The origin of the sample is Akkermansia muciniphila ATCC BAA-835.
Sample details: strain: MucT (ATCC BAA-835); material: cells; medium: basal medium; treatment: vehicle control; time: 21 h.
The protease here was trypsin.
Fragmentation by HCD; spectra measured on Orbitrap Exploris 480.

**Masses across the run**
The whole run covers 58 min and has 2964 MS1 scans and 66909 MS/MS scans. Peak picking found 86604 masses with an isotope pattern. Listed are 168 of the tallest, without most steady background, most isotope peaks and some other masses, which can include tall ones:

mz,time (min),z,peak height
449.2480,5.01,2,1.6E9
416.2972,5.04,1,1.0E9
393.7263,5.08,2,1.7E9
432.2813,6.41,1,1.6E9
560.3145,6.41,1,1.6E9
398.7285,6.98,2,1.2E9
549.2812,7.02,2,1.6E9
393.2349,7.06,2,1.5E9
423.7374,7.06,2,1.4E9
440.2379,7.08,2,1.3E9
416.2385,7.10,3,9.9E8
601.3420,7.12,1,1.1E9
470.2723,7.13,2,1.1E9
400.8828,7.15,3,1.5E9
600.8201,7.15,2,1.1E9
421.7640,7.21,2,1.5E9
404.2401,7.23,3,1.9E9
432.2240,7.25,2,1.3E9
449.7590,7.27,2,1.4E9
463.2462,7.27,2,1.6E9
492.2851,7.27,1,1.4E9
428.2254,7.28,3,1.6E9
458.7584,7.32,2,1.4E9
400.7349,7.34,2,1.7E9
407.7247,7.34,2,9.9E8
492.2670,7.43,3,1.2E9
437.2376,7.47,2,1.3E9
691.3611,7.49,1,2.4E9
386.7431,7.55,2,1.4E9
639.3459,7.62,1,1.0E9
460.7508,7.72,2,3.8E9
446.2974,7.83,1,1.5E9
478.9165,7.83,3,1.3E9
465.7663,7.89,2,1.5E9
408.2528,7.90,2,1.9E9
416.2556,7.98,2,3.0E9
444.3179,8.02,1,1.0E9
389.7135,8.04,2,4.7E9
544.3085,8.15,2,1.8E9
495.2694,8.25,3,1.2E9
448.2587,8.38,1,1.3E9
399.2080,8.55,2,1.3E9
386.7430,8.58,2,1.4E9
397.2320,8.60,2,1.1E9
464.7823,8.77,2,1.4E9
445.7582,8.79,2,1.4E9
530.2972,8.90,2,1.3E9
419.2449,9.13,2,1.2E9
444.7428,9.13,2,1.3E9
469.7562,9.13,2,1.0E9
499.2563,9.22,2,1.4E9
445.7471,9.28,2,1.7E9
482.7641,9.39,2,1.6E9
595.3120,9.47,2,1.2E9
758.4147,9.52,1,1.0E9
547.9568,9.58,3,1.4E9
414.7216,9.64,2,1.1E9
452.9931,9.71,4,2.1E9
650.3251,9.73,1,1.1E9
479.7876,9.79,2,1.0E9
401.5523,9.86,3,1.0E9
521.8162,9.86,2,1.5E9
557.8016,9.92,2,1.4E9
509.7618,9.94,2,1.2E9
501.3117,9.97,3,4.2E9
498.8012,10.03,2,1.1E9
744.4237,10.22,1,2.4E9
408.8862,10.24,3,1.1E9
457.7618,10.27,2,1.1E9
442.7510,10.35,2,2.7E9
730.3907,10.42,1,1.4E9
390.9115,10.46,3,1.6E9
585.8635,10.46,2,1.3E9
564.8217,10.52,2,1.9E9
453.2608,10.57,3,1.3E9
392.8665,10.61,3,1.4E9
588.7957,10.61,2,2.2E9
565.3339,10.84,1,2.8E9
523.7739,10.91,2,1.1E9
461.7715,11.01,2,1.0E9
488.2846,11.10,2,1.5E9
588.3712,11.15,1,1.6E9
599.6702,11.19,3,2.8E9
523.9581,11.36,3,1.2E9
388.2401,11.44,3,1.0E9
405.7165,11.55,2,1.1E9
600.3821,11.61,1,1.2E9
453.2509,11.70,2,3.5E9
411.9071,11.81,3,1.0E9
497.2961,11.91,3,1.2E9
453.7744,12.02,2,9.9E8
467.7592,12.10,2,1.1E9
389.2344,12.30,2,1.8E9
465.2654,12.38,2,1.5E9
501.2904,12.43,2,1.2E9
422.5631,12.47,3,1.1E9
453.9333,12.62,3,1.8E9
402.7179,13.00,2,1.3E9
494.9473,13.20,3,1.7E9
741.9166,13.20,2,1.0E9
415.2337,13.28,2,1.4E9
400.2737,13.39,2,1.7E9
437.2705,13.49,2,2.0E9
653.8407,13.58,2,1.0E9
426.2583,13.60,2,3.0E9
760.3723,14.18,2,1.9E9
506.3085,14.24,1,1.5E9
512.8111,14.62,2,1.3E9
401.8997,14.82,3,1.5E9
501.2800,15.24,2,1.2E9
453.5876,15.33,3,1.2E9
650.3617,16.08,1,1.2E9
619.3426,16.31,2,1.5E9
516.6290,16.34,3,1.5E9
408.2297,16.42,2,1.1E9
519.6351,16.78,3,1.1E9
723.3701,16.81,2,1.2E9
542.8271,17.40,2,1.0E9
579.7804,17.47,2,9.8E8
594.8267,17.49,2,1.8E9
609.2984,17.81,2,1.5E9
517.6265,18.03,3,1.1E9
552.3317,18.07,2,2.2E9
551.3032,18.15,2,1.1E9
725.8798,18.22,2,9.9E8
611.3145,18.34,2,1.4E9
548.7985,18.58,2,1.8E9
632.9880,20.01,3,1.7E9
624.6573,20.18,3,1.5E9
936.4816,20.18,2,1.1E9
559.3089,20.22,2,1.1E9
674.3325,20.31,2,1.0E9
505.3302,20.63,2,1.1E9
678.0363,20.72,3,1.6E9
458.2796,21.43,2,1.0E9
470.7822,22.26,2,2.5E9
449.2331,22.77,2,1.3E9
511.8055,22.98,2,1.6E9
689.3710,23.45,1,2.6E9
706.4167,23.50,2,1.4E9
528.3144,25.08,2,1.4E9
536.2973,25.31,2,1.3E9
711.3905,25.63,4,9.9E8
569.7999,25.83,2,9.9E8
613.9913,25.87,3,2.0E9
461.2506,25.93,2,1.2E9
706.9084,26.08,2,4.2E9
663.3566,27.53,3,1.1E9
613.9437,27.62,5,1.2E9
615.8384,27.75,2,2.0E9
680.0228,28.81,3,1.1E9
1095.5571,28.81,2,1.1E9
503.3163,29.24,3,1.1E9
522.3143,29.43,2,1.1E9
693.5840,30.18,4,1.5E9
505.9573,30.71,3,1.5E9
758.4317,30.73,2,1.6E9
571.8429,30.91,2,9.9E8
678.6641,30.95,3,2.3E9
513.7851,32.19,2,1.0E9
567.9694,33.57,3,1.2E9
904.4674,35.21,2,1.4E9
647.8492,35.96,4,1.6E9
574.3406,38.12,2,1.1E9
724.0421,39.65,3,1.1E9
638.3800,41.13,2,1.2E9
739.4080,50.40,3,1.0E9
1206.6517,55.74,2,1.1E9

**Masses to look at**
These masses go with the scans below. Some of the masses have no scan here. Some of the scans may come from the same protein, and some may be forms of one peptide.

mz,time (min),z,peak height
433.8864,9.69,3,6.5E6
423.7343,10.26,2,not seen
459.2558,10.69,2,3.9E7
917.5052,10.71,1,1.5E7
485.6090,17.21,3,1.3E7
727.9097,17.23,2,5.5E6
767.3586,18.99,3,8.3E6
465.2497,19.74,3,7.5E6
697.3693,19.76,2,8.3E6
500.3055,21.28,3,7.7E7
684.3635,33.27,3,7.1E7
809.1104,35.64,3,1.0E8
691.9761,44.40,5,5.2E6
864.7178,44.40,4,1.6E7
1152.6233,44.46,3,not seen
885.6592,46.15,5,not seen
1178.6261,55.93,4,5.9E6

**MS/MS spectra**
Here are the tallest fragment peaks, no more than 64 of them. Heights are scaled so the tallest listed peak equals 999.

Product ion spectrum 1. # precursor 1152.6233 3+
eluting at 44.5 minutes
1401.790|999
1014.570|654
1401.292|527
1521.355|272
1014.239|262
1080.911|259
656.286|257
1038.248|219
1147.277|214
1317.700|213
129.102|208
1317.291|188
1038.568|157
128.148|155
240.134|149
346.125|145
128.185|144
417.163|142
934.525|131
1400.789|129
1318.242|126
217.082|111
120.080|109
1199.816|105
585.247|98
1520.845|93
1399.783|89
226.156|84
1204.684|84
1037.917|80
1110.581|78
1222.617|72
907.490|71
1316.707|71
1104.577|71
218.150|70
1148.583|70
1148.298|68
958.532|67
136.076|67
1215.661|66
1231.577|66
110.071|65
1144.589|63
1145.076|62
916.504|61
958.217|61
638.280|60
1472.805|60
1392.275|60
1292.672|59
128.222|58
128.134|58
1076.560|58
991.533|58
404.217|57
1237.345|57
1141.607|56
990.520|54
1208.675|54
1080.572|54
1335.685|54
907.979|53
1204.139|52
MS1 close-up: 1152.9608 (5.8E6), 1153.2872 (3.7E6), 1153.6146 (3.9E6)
Leading candidate: SEEAPAAPAPKPDDVVLLEQIRDILQKQADAK, probability 90%
Source protein: Large-conductance mechanosensitive channel (mscL, B2UQG9)
Peaks accounted for: 218.150 is y2 +AK; 404.217 is y4 +AD; 1204.139 is y21(2+); 1400.789 is y25(2+); 217.082 is b2 +SE; 346.125 is b3 +E; 417.163 is b4 +A; 585.247 is b6 +PA; 656.286 is b7 +A; 129.102 is y1-18; 1392.275 is y25-17(2+); 638.280 is b7-18

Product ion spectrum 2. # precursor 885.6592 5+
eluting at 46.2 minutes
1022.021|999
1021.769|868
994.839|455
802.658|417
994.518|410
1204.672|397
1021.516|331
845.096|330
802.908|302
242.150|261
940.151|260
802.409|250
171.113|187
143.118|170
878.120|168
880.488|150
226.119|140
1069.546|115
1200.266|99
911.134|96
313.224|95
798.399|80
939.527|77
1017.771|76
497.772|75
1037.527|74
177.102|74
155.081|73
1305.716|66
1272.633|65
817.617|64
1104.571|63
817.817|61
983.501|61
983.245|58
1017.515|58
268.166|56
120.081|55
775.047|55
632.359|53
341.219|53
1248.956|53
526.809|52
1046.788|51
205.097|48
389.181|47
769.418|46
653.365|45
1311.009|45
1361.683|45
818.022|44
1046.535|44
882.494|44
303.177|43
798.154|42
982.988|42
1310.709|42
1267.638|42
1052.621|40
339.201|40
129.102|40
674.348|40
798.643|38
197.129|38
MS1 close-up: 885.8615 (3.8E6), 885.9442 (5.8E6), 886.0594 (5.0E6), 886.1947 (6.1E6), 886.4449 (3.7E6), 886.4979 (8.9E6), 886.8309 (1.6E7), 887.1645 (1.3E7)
Leading candidate: unassigned

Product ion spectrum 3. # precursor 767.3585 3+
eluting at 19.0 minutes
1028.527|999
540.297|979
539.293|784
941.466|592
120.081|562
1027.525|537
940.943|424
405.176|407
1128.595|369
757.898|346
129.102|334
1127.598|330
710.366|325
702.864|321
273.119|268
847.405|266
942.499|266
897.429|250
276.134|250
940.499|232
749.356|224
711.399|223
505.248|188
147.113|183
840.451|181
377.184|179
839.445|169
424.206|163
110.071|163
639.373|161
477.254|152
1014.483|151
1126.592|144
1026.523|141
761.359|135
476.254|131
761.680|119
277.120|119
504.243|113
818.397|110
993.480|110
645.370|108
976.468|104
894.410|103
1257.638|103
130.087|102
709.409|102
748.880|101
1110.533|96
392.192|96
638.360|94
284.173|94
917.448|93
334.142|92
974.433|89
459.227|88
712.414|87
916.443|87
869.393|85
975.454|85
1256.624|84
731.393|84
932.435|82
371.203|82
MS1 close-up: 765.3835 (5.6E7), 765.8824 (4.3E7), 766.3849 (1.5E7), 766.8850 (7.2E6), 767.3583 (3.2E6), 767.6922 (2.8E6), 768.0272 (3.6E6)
Leading candidate: TGNFSGTVDKDMTVHANGSAYK, probability 90%
Source protein: DUF1573 domain-containing protein (Amuc_0191, B2UM86)
Peaks accounted for: 147.113 is y1 +K; 847.405 is y8; 424.206 is y8(2+); 818.397 is y15(2+); 897.429 is y17(2+) +GT; 940.943 is y18(2+) +S; 1014.483 is y19(2+) +F; 273.119 is b3 +TGN; 504.243 is b10(2+); 129.102 is y1-18; 130.087 is y1-17; 932.435 is y18-17(2+); 761.359 is p-18(3+); 761.680 is p-17(3+); 110.071 is Imm-H; 120.081 is Imm-F

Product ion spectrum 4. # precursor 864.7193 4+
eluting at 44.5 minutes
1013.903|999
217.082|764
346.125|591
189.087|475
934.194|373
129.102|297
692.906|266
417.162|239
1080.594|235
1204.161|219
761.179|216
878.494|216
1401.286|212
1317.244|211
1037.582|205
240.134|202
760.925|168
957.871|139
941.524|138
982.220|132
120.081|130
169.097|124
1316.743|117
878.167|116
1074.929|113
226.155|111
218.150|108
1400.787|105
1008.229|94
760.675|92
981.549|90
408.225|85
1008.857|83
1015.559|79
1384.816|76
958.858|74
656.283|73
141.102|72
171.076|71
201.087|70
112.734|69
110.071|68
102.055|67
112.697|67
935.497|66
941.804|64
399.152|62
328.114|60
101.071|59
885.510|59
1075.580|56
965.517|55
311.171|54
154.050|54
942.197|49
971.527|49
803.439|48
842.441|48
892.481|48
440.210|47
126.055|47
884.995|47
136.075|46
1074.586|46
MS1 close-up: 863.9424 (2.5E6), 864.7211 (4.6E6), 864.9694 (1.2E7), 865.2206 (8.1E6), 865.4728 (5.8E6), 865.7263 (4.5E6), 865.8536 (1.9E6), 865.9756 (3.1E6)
Same neutral mass as scan 1, at another charge and at about the same time. Shared peaks include scan 1's b2, b3, b4, b7, y2, y21(2+) and y25(2+).
Leading candidate: SEEAPAAPAPKPDDVVLLEQIRDILQKQADAK, probability 90%
Source protein: Large-conductance mechanosensitive channel (mscL, B2UQG9)
Peaks accounted for: 218.150 is y2 +AK; 884.995 is y15(2+); 1204.161 is y21(2+); 1316.743 is y23(2+) +PK; 878.167 is y23(3+); 1400.787 is y25(2+) +PA; 934.194 is y25(3+); 957.871 is y26(3+) +A; 981.549 is y27(3+) +A; 1013.903 is y28(3+) +P; 1037.582 is y29(3+) +A; 1080.594 is y30(3+) +E; 217.082 is b2 +SE; 346.125 is b3 +E; 417.162 is b4 +A; 656.283 is b7 +PAA; 129.102 is y1-18; 328.114 is b3-18; 399.152 is b4-18; 189.087 is a2; 141.102 is AP-28 internal; 169.097 is AP internal; 201.087 is EA internal; 226.155 is PK internal; 240.134 is APA internal; 311.171 is APAA internal; 408.225 is PAAPA internal; 101.071 is Imm-Q; 102.055 is Imm-E; 878.494 is y23(3+) isotope; 1317.244 is y23(2+) isotope; 1401.286 is y25(2+) isotope

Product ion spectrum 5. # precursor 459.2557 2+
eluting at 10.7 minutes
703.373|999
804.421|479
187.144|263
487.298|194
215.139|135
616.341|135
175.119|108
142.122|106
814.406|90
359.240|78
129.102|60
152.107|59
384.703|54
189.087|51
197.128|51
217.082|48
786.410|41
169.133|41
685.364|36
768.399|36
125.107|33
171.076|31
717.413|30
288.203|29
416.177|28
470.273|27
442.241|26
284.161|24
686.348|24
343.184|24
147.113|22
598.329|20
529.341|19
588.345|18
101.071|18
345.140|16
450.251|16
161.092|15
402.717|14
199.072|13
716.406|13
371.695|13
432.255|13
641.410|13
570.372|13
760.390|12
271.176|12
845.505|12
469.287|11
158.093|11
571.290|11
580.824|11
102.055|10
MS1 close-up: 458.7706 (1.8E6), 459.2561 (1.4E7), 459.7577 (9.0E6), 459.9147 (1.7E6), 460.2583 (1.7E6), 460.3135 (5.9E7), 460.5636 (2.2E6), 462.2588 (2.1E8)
Leading candidate: LTSEQAIR, probability 99%
Source protein: Uncharacterized protein (Amuc_1213, B2URF3)
Peaks accounted for: 175.119 is y1 +R; 288.203 is y2 +I; 359.240 is y3 +A; 487.298 is y4 +Q; 616.341 is y5 +E; 703.373 is y6 +S; 804.421 is y7 +T; 402.717 is y7(2+); 215.139 is b2 +LT; 158.093 is y1-17; 271.176 is y2-17; 469.287 is y4-18; 470.273 is y4-17; 598.329 is y5-18; 685.364 is y6-18; 686.348 is y6-17; 343.184 is y6-18(2+); 786.410 is y7-18; 197.128 is b2-18; 284.161 is b3-18; 187.144 is a2; 450.251 is p-18(2+); 161.092 is TS-28 internal; 171.076 is TS-18 internal; 189.087 is TS internal; 199.072 is SE-18 internal; 217.082 is SE internal; 345.140 is SEQ internal; 416.177 is SEQA internal; 101.071 is Imm-Q; 102.055 is Imm-E

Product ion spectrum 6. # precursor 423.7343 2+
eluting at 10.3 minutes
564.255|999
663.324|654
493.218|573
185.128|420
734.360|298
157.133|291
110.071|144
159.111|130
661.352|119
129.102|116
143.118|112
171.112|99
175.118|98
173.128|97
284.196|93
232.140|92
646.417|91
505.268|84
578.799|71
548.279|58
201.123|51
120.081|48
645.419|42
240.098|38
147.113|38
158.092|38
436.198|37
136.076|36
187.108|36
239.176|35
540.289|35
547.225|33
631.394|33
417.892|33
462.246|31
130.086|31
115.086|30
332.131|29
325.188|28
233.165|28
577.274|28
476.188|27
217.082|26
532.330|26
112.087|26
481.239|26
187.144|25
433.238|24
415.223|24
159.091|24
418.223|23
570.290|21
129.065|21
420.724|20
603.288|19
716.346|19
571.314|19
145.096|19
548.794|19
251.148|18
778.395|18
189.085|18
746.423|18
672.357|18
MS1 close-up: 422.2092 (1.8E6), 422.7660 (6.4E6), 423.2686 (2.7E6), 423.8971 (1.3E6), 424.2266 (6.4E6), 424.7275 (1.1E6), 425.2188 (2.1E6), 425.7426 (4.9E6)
Leading candidate: unknown

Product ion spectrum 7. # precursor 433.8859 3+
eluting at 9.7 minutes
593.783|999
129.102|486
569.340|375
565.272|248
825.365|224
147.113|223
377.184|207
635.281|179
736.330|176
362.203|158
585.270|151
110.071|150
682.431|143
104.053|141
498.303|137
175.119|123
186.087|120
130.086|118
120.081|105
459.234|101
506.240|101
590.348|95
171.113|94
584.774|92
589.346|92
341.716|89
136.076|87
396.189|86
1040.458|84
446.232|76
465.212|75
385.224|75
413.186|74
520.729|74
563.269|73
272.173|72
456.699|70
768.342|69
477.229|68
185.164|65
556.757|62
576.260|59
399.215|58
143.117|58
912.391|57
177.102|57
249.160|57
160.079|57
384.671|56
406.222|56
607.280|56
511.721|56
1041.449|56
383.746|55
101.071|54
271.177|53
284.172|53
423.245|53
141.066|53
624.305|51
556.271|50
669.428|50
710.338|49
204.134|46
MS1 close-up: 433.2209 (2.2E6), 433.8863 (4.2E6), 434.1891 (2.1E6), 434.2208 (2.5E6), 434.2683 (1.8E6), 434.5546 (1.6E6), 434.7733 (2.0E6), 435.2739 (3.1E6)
Leading candidate: IGPDRHFDSQK, probability 99%
Source protein: Miro domain protein (Amuc_1762, B2UMM4)
Peaks accounted for: 147.113 is y1 +K; 362.203 is y3 +SQ; 477.229 is y4 +D; 459.234 is y7(2+) +RHF; 565.272 is y9(2+) +PD; 377.184 is y9(3+); 593.783 is y10(2+) +G; 396.189 is y10(3+); 171.113 is b2 +IG; 129.102 is y1-18; 130.086 is y1-17; 556.271 is y9-18(2+); 556.757 is y9-17(2+); 584.774 is y10-18(2+); 585.270 is y10-17(2+); 143.117 is a2; 768.342 is PDRHFD internal; 101.071 is Imm-Q; 110.071 is Imm-H; 120.081 is Imm-F

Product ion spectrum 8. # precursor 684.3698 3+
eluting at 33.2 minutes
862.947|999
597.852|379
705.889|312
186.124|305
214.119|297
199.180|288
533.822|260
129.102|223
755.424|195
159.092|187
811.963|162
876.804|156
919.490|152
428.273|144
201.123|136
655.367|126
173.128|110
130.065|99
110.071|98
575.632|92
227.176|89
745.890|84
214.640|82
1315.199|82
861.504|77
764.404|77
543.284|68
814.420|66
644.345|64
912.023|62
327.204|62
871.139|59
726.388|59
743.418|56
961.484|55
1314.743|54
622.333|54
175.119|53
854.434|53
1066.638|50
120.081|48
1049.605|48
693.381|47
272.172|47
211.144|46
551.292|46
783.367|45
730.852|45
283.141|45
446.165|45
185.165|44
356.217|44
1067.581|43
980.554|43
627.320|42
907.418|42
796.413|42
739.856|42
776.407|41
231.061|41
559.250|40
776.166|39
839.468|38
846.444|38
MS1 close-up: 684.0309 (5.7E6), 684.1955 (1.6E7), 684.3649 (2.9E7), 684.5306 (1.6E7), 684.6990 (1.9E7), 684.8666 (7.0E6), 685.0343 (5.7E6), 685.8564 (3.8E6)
Leading candidate: NVIPHAVRDVADAAAAFSAR, probability 90%
Source protein: Miro domain protein (Amuc_1762, B2UMM4)
Peaks accounted for: 175.119 is y1 +R; 551.292 is y5; 622.333 is y6 +A; 764.404 is y8 +AA; 745.890 is y15(2+); 814.420 is y16(2+) +H; 862.947 is y17(2+) +P; 575.632 is y17(3+); 919.490 is y18(2+) +I; 214.119 is b2 +NV; 327.204 is b3 +I; 644.345 is b12(2+); 854.434 is y17-17(2+); 186.124 is a2; 110.071 is Imm-H; 120.081 is Imm-F

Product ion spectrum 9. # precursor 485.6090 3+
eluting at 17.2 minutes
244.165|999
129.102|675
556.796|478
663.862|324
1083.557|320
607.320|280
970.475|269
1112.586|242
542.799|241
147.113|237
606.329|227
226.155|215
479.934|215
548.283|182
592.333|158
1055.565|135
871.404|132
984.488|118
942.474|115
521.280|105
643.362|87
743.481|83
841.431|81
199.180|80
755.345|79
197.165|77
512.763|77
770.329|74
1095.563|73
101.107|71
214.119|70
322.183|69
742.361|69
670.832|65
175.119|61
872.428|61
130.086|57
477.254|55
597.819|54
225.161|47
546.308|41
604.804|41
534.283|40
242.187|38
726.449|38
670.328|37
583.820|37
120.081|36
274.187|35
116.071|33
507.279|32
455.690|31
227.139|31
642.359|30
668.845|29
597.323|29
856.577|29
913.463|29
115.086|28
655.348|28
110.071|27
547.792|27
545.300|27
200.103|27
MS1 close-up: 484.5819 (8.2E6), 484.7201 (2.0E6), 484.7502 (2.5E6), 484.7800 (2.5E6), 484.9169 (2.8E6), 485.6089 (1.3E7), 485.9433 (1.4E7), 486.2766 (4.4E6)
Leading candidate: KLEWARGEAAVPK, probability 99%
Source protein: DUF1573 domain-containing protein (Amuc_0191, B2UM86)
Peaks accounted for: 147.113 is y1 +K; 244.165 is y2 +P; 542.799 is y10(2+); 607.320 is y11(2+) +E; 663.862 is y12(2+) +L; 242.187 is b2 +KL; 521.280 is b9(2+); 1112.586 is b10 +A; 556.796 is b10(2+); 606.329 is b11(2+) +V; 129.102 is y1-18; 130.086 is y1-17; 226.155 is y2-18; 227.139 is y2-17; 597.323 is y6-17; 534.283 is y10-17(2+); 655.348 is y12-17(2+); 225.161 is b2-17; 512.763 is b9-17(2+); 1095.563 is b10-17; 547.792 is b10-18(2+); 548.283 is b10-17(2+); 597.819 is b11-17(2+); 101.107 is a1; 479.934 is p-17(3+)

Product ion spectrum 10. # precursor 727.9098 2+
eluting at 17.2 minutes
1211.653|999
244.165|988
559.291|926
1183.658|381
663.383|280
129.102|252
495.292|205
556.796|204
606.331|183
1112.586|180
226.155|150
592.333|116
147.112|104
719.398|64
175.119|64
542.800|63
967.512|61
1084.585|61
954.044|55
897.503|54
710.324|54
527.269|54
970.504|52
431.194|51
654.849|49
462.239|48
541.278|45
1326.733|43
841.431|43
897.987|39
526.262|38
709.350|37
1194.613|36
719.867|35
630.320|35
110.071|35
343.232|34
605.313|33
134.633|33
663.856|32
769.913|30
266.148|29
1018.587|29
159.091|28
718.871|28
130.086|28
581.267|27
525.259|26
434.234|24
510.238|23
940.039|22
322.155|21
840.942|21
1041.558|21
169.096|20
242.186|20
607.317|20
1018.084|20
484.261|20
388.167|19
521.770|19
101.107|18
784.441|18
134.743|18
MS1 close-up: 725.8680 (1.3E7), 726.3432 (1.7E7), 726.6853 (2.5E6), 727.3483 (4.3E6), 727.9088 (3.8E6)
The same neutral mass as scan 9, at another charge and at about the same time. The peaks in common include scan 9's b10, b10(2+), b11(2+), y1, y2, y10(2+), y11(2+) and y12(2+).
Leading candidate: KLEWARGEAAVPK, probability 99%
Source protein: DUF1573 domain-containing protein (Amuc_0191, B2UM86)
Peaks accounted for: 147.112 is y1 +K; 244.165 is y2 +P; 343.232 is y3 +V; 1084.585 is y10; 542.800 is y10(2+); 607.317 is y11(2+) +E; 1326.733 is y12 +L; 663.856 is y12(2+); 242.186 is b2 +KL; 784.441 is b6; 970.504 is b8 +GE; 1041.558 is b9 +A; 1112.586 is b10 +A; 556.796 is b10(2+); 1211.653 is b11 +V; 606.331 is b11(2+); 654.849 is b12(2+) +P; 129.102 is y1-18; 130.086 is y1-17; 226.155 is y2-18; 1194.613 is b11-17; 101.107 is a1; 1183.658 is a11; 719.398 is p-17(2+); 159.091 is Imm-W

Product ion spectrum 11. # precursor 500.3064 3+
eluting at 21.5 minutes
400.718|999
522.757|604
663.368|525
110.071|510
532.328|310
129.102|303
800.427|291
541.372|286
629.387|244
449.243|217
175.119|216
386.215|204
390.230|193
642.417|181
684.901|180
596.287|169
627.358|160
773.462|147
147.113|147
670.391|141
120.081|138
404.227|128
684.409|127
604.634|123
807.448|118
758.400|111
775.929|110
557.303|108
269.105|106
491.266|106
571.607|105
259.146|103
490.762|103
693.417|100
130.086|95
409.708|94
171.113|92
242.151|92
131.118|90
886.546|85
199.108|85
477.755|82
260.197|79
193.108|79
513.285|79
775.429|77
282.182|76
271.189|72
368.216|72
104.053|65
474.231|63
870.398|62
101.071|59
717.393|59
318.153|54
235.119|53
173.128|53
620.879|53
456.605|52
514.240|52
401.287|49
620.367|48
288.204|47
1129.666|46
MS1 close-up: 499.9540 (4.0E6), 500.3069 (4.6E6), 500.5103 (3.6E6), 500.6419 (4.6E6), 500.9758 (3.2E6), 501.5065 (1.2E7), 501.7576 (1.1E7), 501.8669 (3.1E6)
Leading candidate: IQKDKLMTPALLK, probability 99%
Source protein: Uncharacterized protein (Amuc_1213, B2URF3)
Peaks accounted for: 147.113 is y1 +K; 260.197 is y2 +L; 541.372 is y5 +PAL; 271.189 is y5(2+); 642.417 is y6 +T; 773.462 is y7 +M; 886.546 is y8 +L; 1129.666 is y10 +DK; 629.387 is y11(2+) +K; 693.417 is y12(2+) +Q; 242.151 is b2 +IQ; 620.367 is b11(2+); 129.102 is y1-18; 130.086 is y1-17; 684.409 is y12-18(2+); 684.901 is y12-17(2+); 282.182 is PAL internal; 101.071 is Imm-Q; 104.053 is Imm-M
Likely co-fragmented peptide: TPHMMLLR [z=2] - 175.119 is y1; 199.108 is b2; 288.204 is y2; 401.287 is y3; 532.328 is y4; 663.368 is y5; 800.427 is y6

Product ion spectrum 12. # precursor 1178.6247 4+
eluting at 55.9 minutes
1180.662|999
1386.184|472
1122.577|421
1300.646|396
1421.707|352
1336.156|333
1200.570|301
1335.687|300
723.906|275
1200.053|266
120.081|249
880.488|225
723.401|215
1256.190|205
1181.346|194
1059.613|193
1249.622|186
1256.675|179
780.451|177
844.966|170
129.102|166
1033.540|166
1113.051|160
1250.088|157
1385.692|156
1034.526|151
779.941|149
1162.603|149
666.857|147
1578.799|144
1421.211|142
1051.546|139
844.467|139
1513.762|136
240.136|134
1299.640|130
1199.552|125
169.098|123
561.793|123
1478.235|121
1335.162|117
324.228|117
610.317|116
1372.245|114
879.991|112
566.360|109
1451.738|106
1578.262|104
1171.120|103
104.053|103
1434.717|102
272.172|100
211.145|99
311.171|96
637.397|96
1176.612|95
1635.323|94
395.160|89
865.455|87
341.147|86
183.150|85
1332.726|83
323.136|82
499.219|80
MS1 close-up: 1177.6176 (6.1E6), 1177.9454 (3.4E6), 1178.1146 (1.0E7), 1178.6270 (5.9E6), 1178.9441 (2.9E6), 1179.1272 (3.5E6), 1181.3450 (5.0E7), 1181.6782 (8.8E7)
Leading candidate: no confident match

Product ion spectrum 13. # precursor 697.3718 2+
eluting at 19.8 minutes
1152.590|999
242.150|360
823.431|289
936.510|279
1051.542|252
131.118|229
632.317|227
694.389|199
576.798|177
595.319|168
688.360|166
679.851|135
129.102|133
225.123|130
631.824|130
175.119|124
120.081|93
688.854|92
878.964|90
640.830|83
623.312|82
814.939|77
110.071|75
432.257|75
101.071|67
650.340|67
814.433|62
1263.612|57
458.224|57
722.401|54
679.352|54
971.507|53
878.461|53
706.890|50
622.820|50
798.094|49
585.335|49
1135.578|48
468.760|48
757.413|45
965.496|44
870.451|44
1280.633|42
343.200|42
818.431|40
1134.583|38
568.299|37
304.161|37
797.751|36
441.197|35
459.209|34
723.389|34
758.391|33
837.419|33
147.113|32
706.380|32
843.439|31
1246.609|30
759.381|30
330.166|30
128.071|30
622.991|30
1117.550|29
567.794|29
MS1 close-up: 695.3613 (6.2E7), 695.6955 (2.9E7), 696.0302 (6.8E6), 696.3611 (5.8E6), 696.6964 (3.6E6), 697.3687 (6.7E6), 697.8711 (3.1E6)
Leading candidate: LQTDLEVYKER, probability 99%
Source protein: Miro domain protein (Amuc_1762, B2UMM4)
Peaks accounted for: 175.119 is y1 +R; 304.161 is y2 +E; 432.257 is y3 +K; 595.319 is y4 +Y; 694.389 is y5 +V; 823.431 is y6 +E; 936.510 is y7 +L; 468.760 is y7(2+); 1051.542 is y8 +D; 1152.590 is y9 +T; 576.798 is y9(2+); 640.830 is y10(2+) +Q; 242.150 is b2 +LQ; 343.200 is b3 +T; 458.224 is b4 +D; 1134.583 is y9-18; 567.794 is y9-18(2+); 1263.612 is y10-17; 631.824 is y10-18(2+); 632.317 is y10-17(2+); 225.123 is b2-17; 441.197 is b4-17; 688.360 is p-18(2+); 688.854 is p-17(2+); 330.166 is TDL internal; 459.209 is TDLE internal; 101.071 is Imm-Q; 568.299 is y9-18(2+) isotope; 1135.578 is y9-18 isotope

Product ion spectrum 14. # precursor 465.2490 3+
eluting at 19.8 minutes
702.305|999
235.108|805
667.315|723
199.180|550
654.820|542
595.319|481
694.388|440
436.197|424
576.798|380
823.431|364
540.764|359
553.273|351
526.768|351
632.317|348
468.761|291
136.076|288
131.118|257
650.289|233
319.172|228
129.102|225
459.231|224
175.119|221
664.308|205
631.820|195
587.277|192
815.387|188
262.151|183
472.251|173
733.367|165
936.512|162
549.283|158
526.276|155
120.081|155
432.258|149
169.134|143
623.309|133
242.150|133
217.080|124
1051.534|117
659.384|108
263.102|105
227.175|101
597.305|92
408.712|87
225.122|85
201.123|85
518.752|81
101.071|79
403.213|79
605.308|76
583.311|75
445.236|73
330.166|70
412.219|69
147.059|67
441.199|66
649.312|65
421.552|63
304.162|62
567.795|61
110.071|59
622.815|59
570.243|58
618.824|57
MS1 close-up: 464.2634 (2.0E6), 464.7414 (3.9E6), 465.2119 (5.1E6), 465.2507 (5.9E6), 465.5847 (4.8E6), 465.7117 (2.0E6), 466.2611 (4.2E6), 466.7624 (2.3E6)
The same neutral mass as scan 13, in a different charge state and at about the same time. The peaks in common include scan 13's y3, y4, y5, y6, y7, y7(2+), y8 and y9(2+).
Leading candidate: LQTDLEVYKER, probability 99%
Source protein: Miro domain protein (Amuc_1762, B2UMM4)
Peaks accounted for: 175.119 is y1 +R; 304.162 is y2 +E; 432.258 is y3 +K; 595.319 is y4 +Y; 694.388 is y5 +V; 823.431 is y6 +E; 412.219 is y6(2+); 936.512 is y7 +L; 468.761 is y7(2+); 1051.534 is y8 +D; 526.276 is y8(2+); 576.798 is y9(2+) +T; 242.150 is b2 +LQ; 403.213 is y6-18(2+); 567.795 is y9-18(2+); 631.820 is y10-18(2+); 632.317 is y10-17(2+); 225.122 is b2-17; 441.199 is b4-17; 330.166 is TDL internal; 101.071 is Imm-Q; 136.076 is Imm-Y

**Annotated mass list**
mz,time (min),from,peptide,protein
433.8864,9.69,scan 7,IGPDRHFDSQK,Miro domain protein (B2UMM4)
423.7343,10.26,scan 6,unassigned,-
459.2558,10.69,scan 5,LTSEQAIR,Uncharacterized protein (B2URF3)
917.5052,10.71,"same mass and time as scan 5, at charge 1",LTSEQAIR,Uncharacterized protein (B2URF3)
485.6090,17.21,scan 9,KLEWARGEAAVPK,DUF1573 domain-containing protein (B2UM86)
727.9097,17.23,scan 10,KLEWARGEAAVPK,DUF1573 domain-containing protein (B2UM86)
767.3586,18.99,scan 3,TGNFSGTVDKDMTVHANGSAYK,DUF1573 domain-containing protein (B2UM86)
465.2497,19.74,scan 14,LQTDLEVYKER,Miro domain protein (B2UMM4)
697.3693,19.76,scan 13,LQTDLEVYKER,Miro domain protein (B2UMM4)
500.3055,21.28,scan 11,IQKDKLMTPALLK,Uncharacterized protein (B2URF3)
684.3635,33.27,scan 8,NVIPHAVRDVADAAAAFSAR,Miro domain protein (B2UMM4)
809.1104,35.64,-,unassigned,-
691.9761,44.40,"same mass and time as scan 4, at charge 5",SEEAPAAPAPKPDDVVLLEQIRDILQKQADAK,mscL
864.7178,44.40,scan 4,SEEAPAAPAPKPDDVVLLEQIRDILQKQADAK,mscL
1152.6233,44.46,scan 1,SEEAPAAPAPKPDDVVLLEQIRDILQKQADAK,mscL
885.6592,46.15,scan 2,unassigned,-
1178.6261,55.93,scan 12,unassigned,-

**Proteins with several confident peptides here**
- Scans 3, 9 and 10: 2 peptides of DUF1573 domain-containing protein (Amuc_0191, B2UM86). These scans cover residues 93-114 and 131-143 of its 220 residues.
- Scans 5 and 11: 2 peptides of Uncharacterized protein (Amuc_1213, B2URF3). These scans cover residues 80-87 and 109-121 of its 147 residues.
- Scans 7, 8, 13 and 14: 3 peptides of Miro domain protein (Amuc_1762, B2UMM4). These scans cover residues 7-37 and 390-400 of its 555 residues.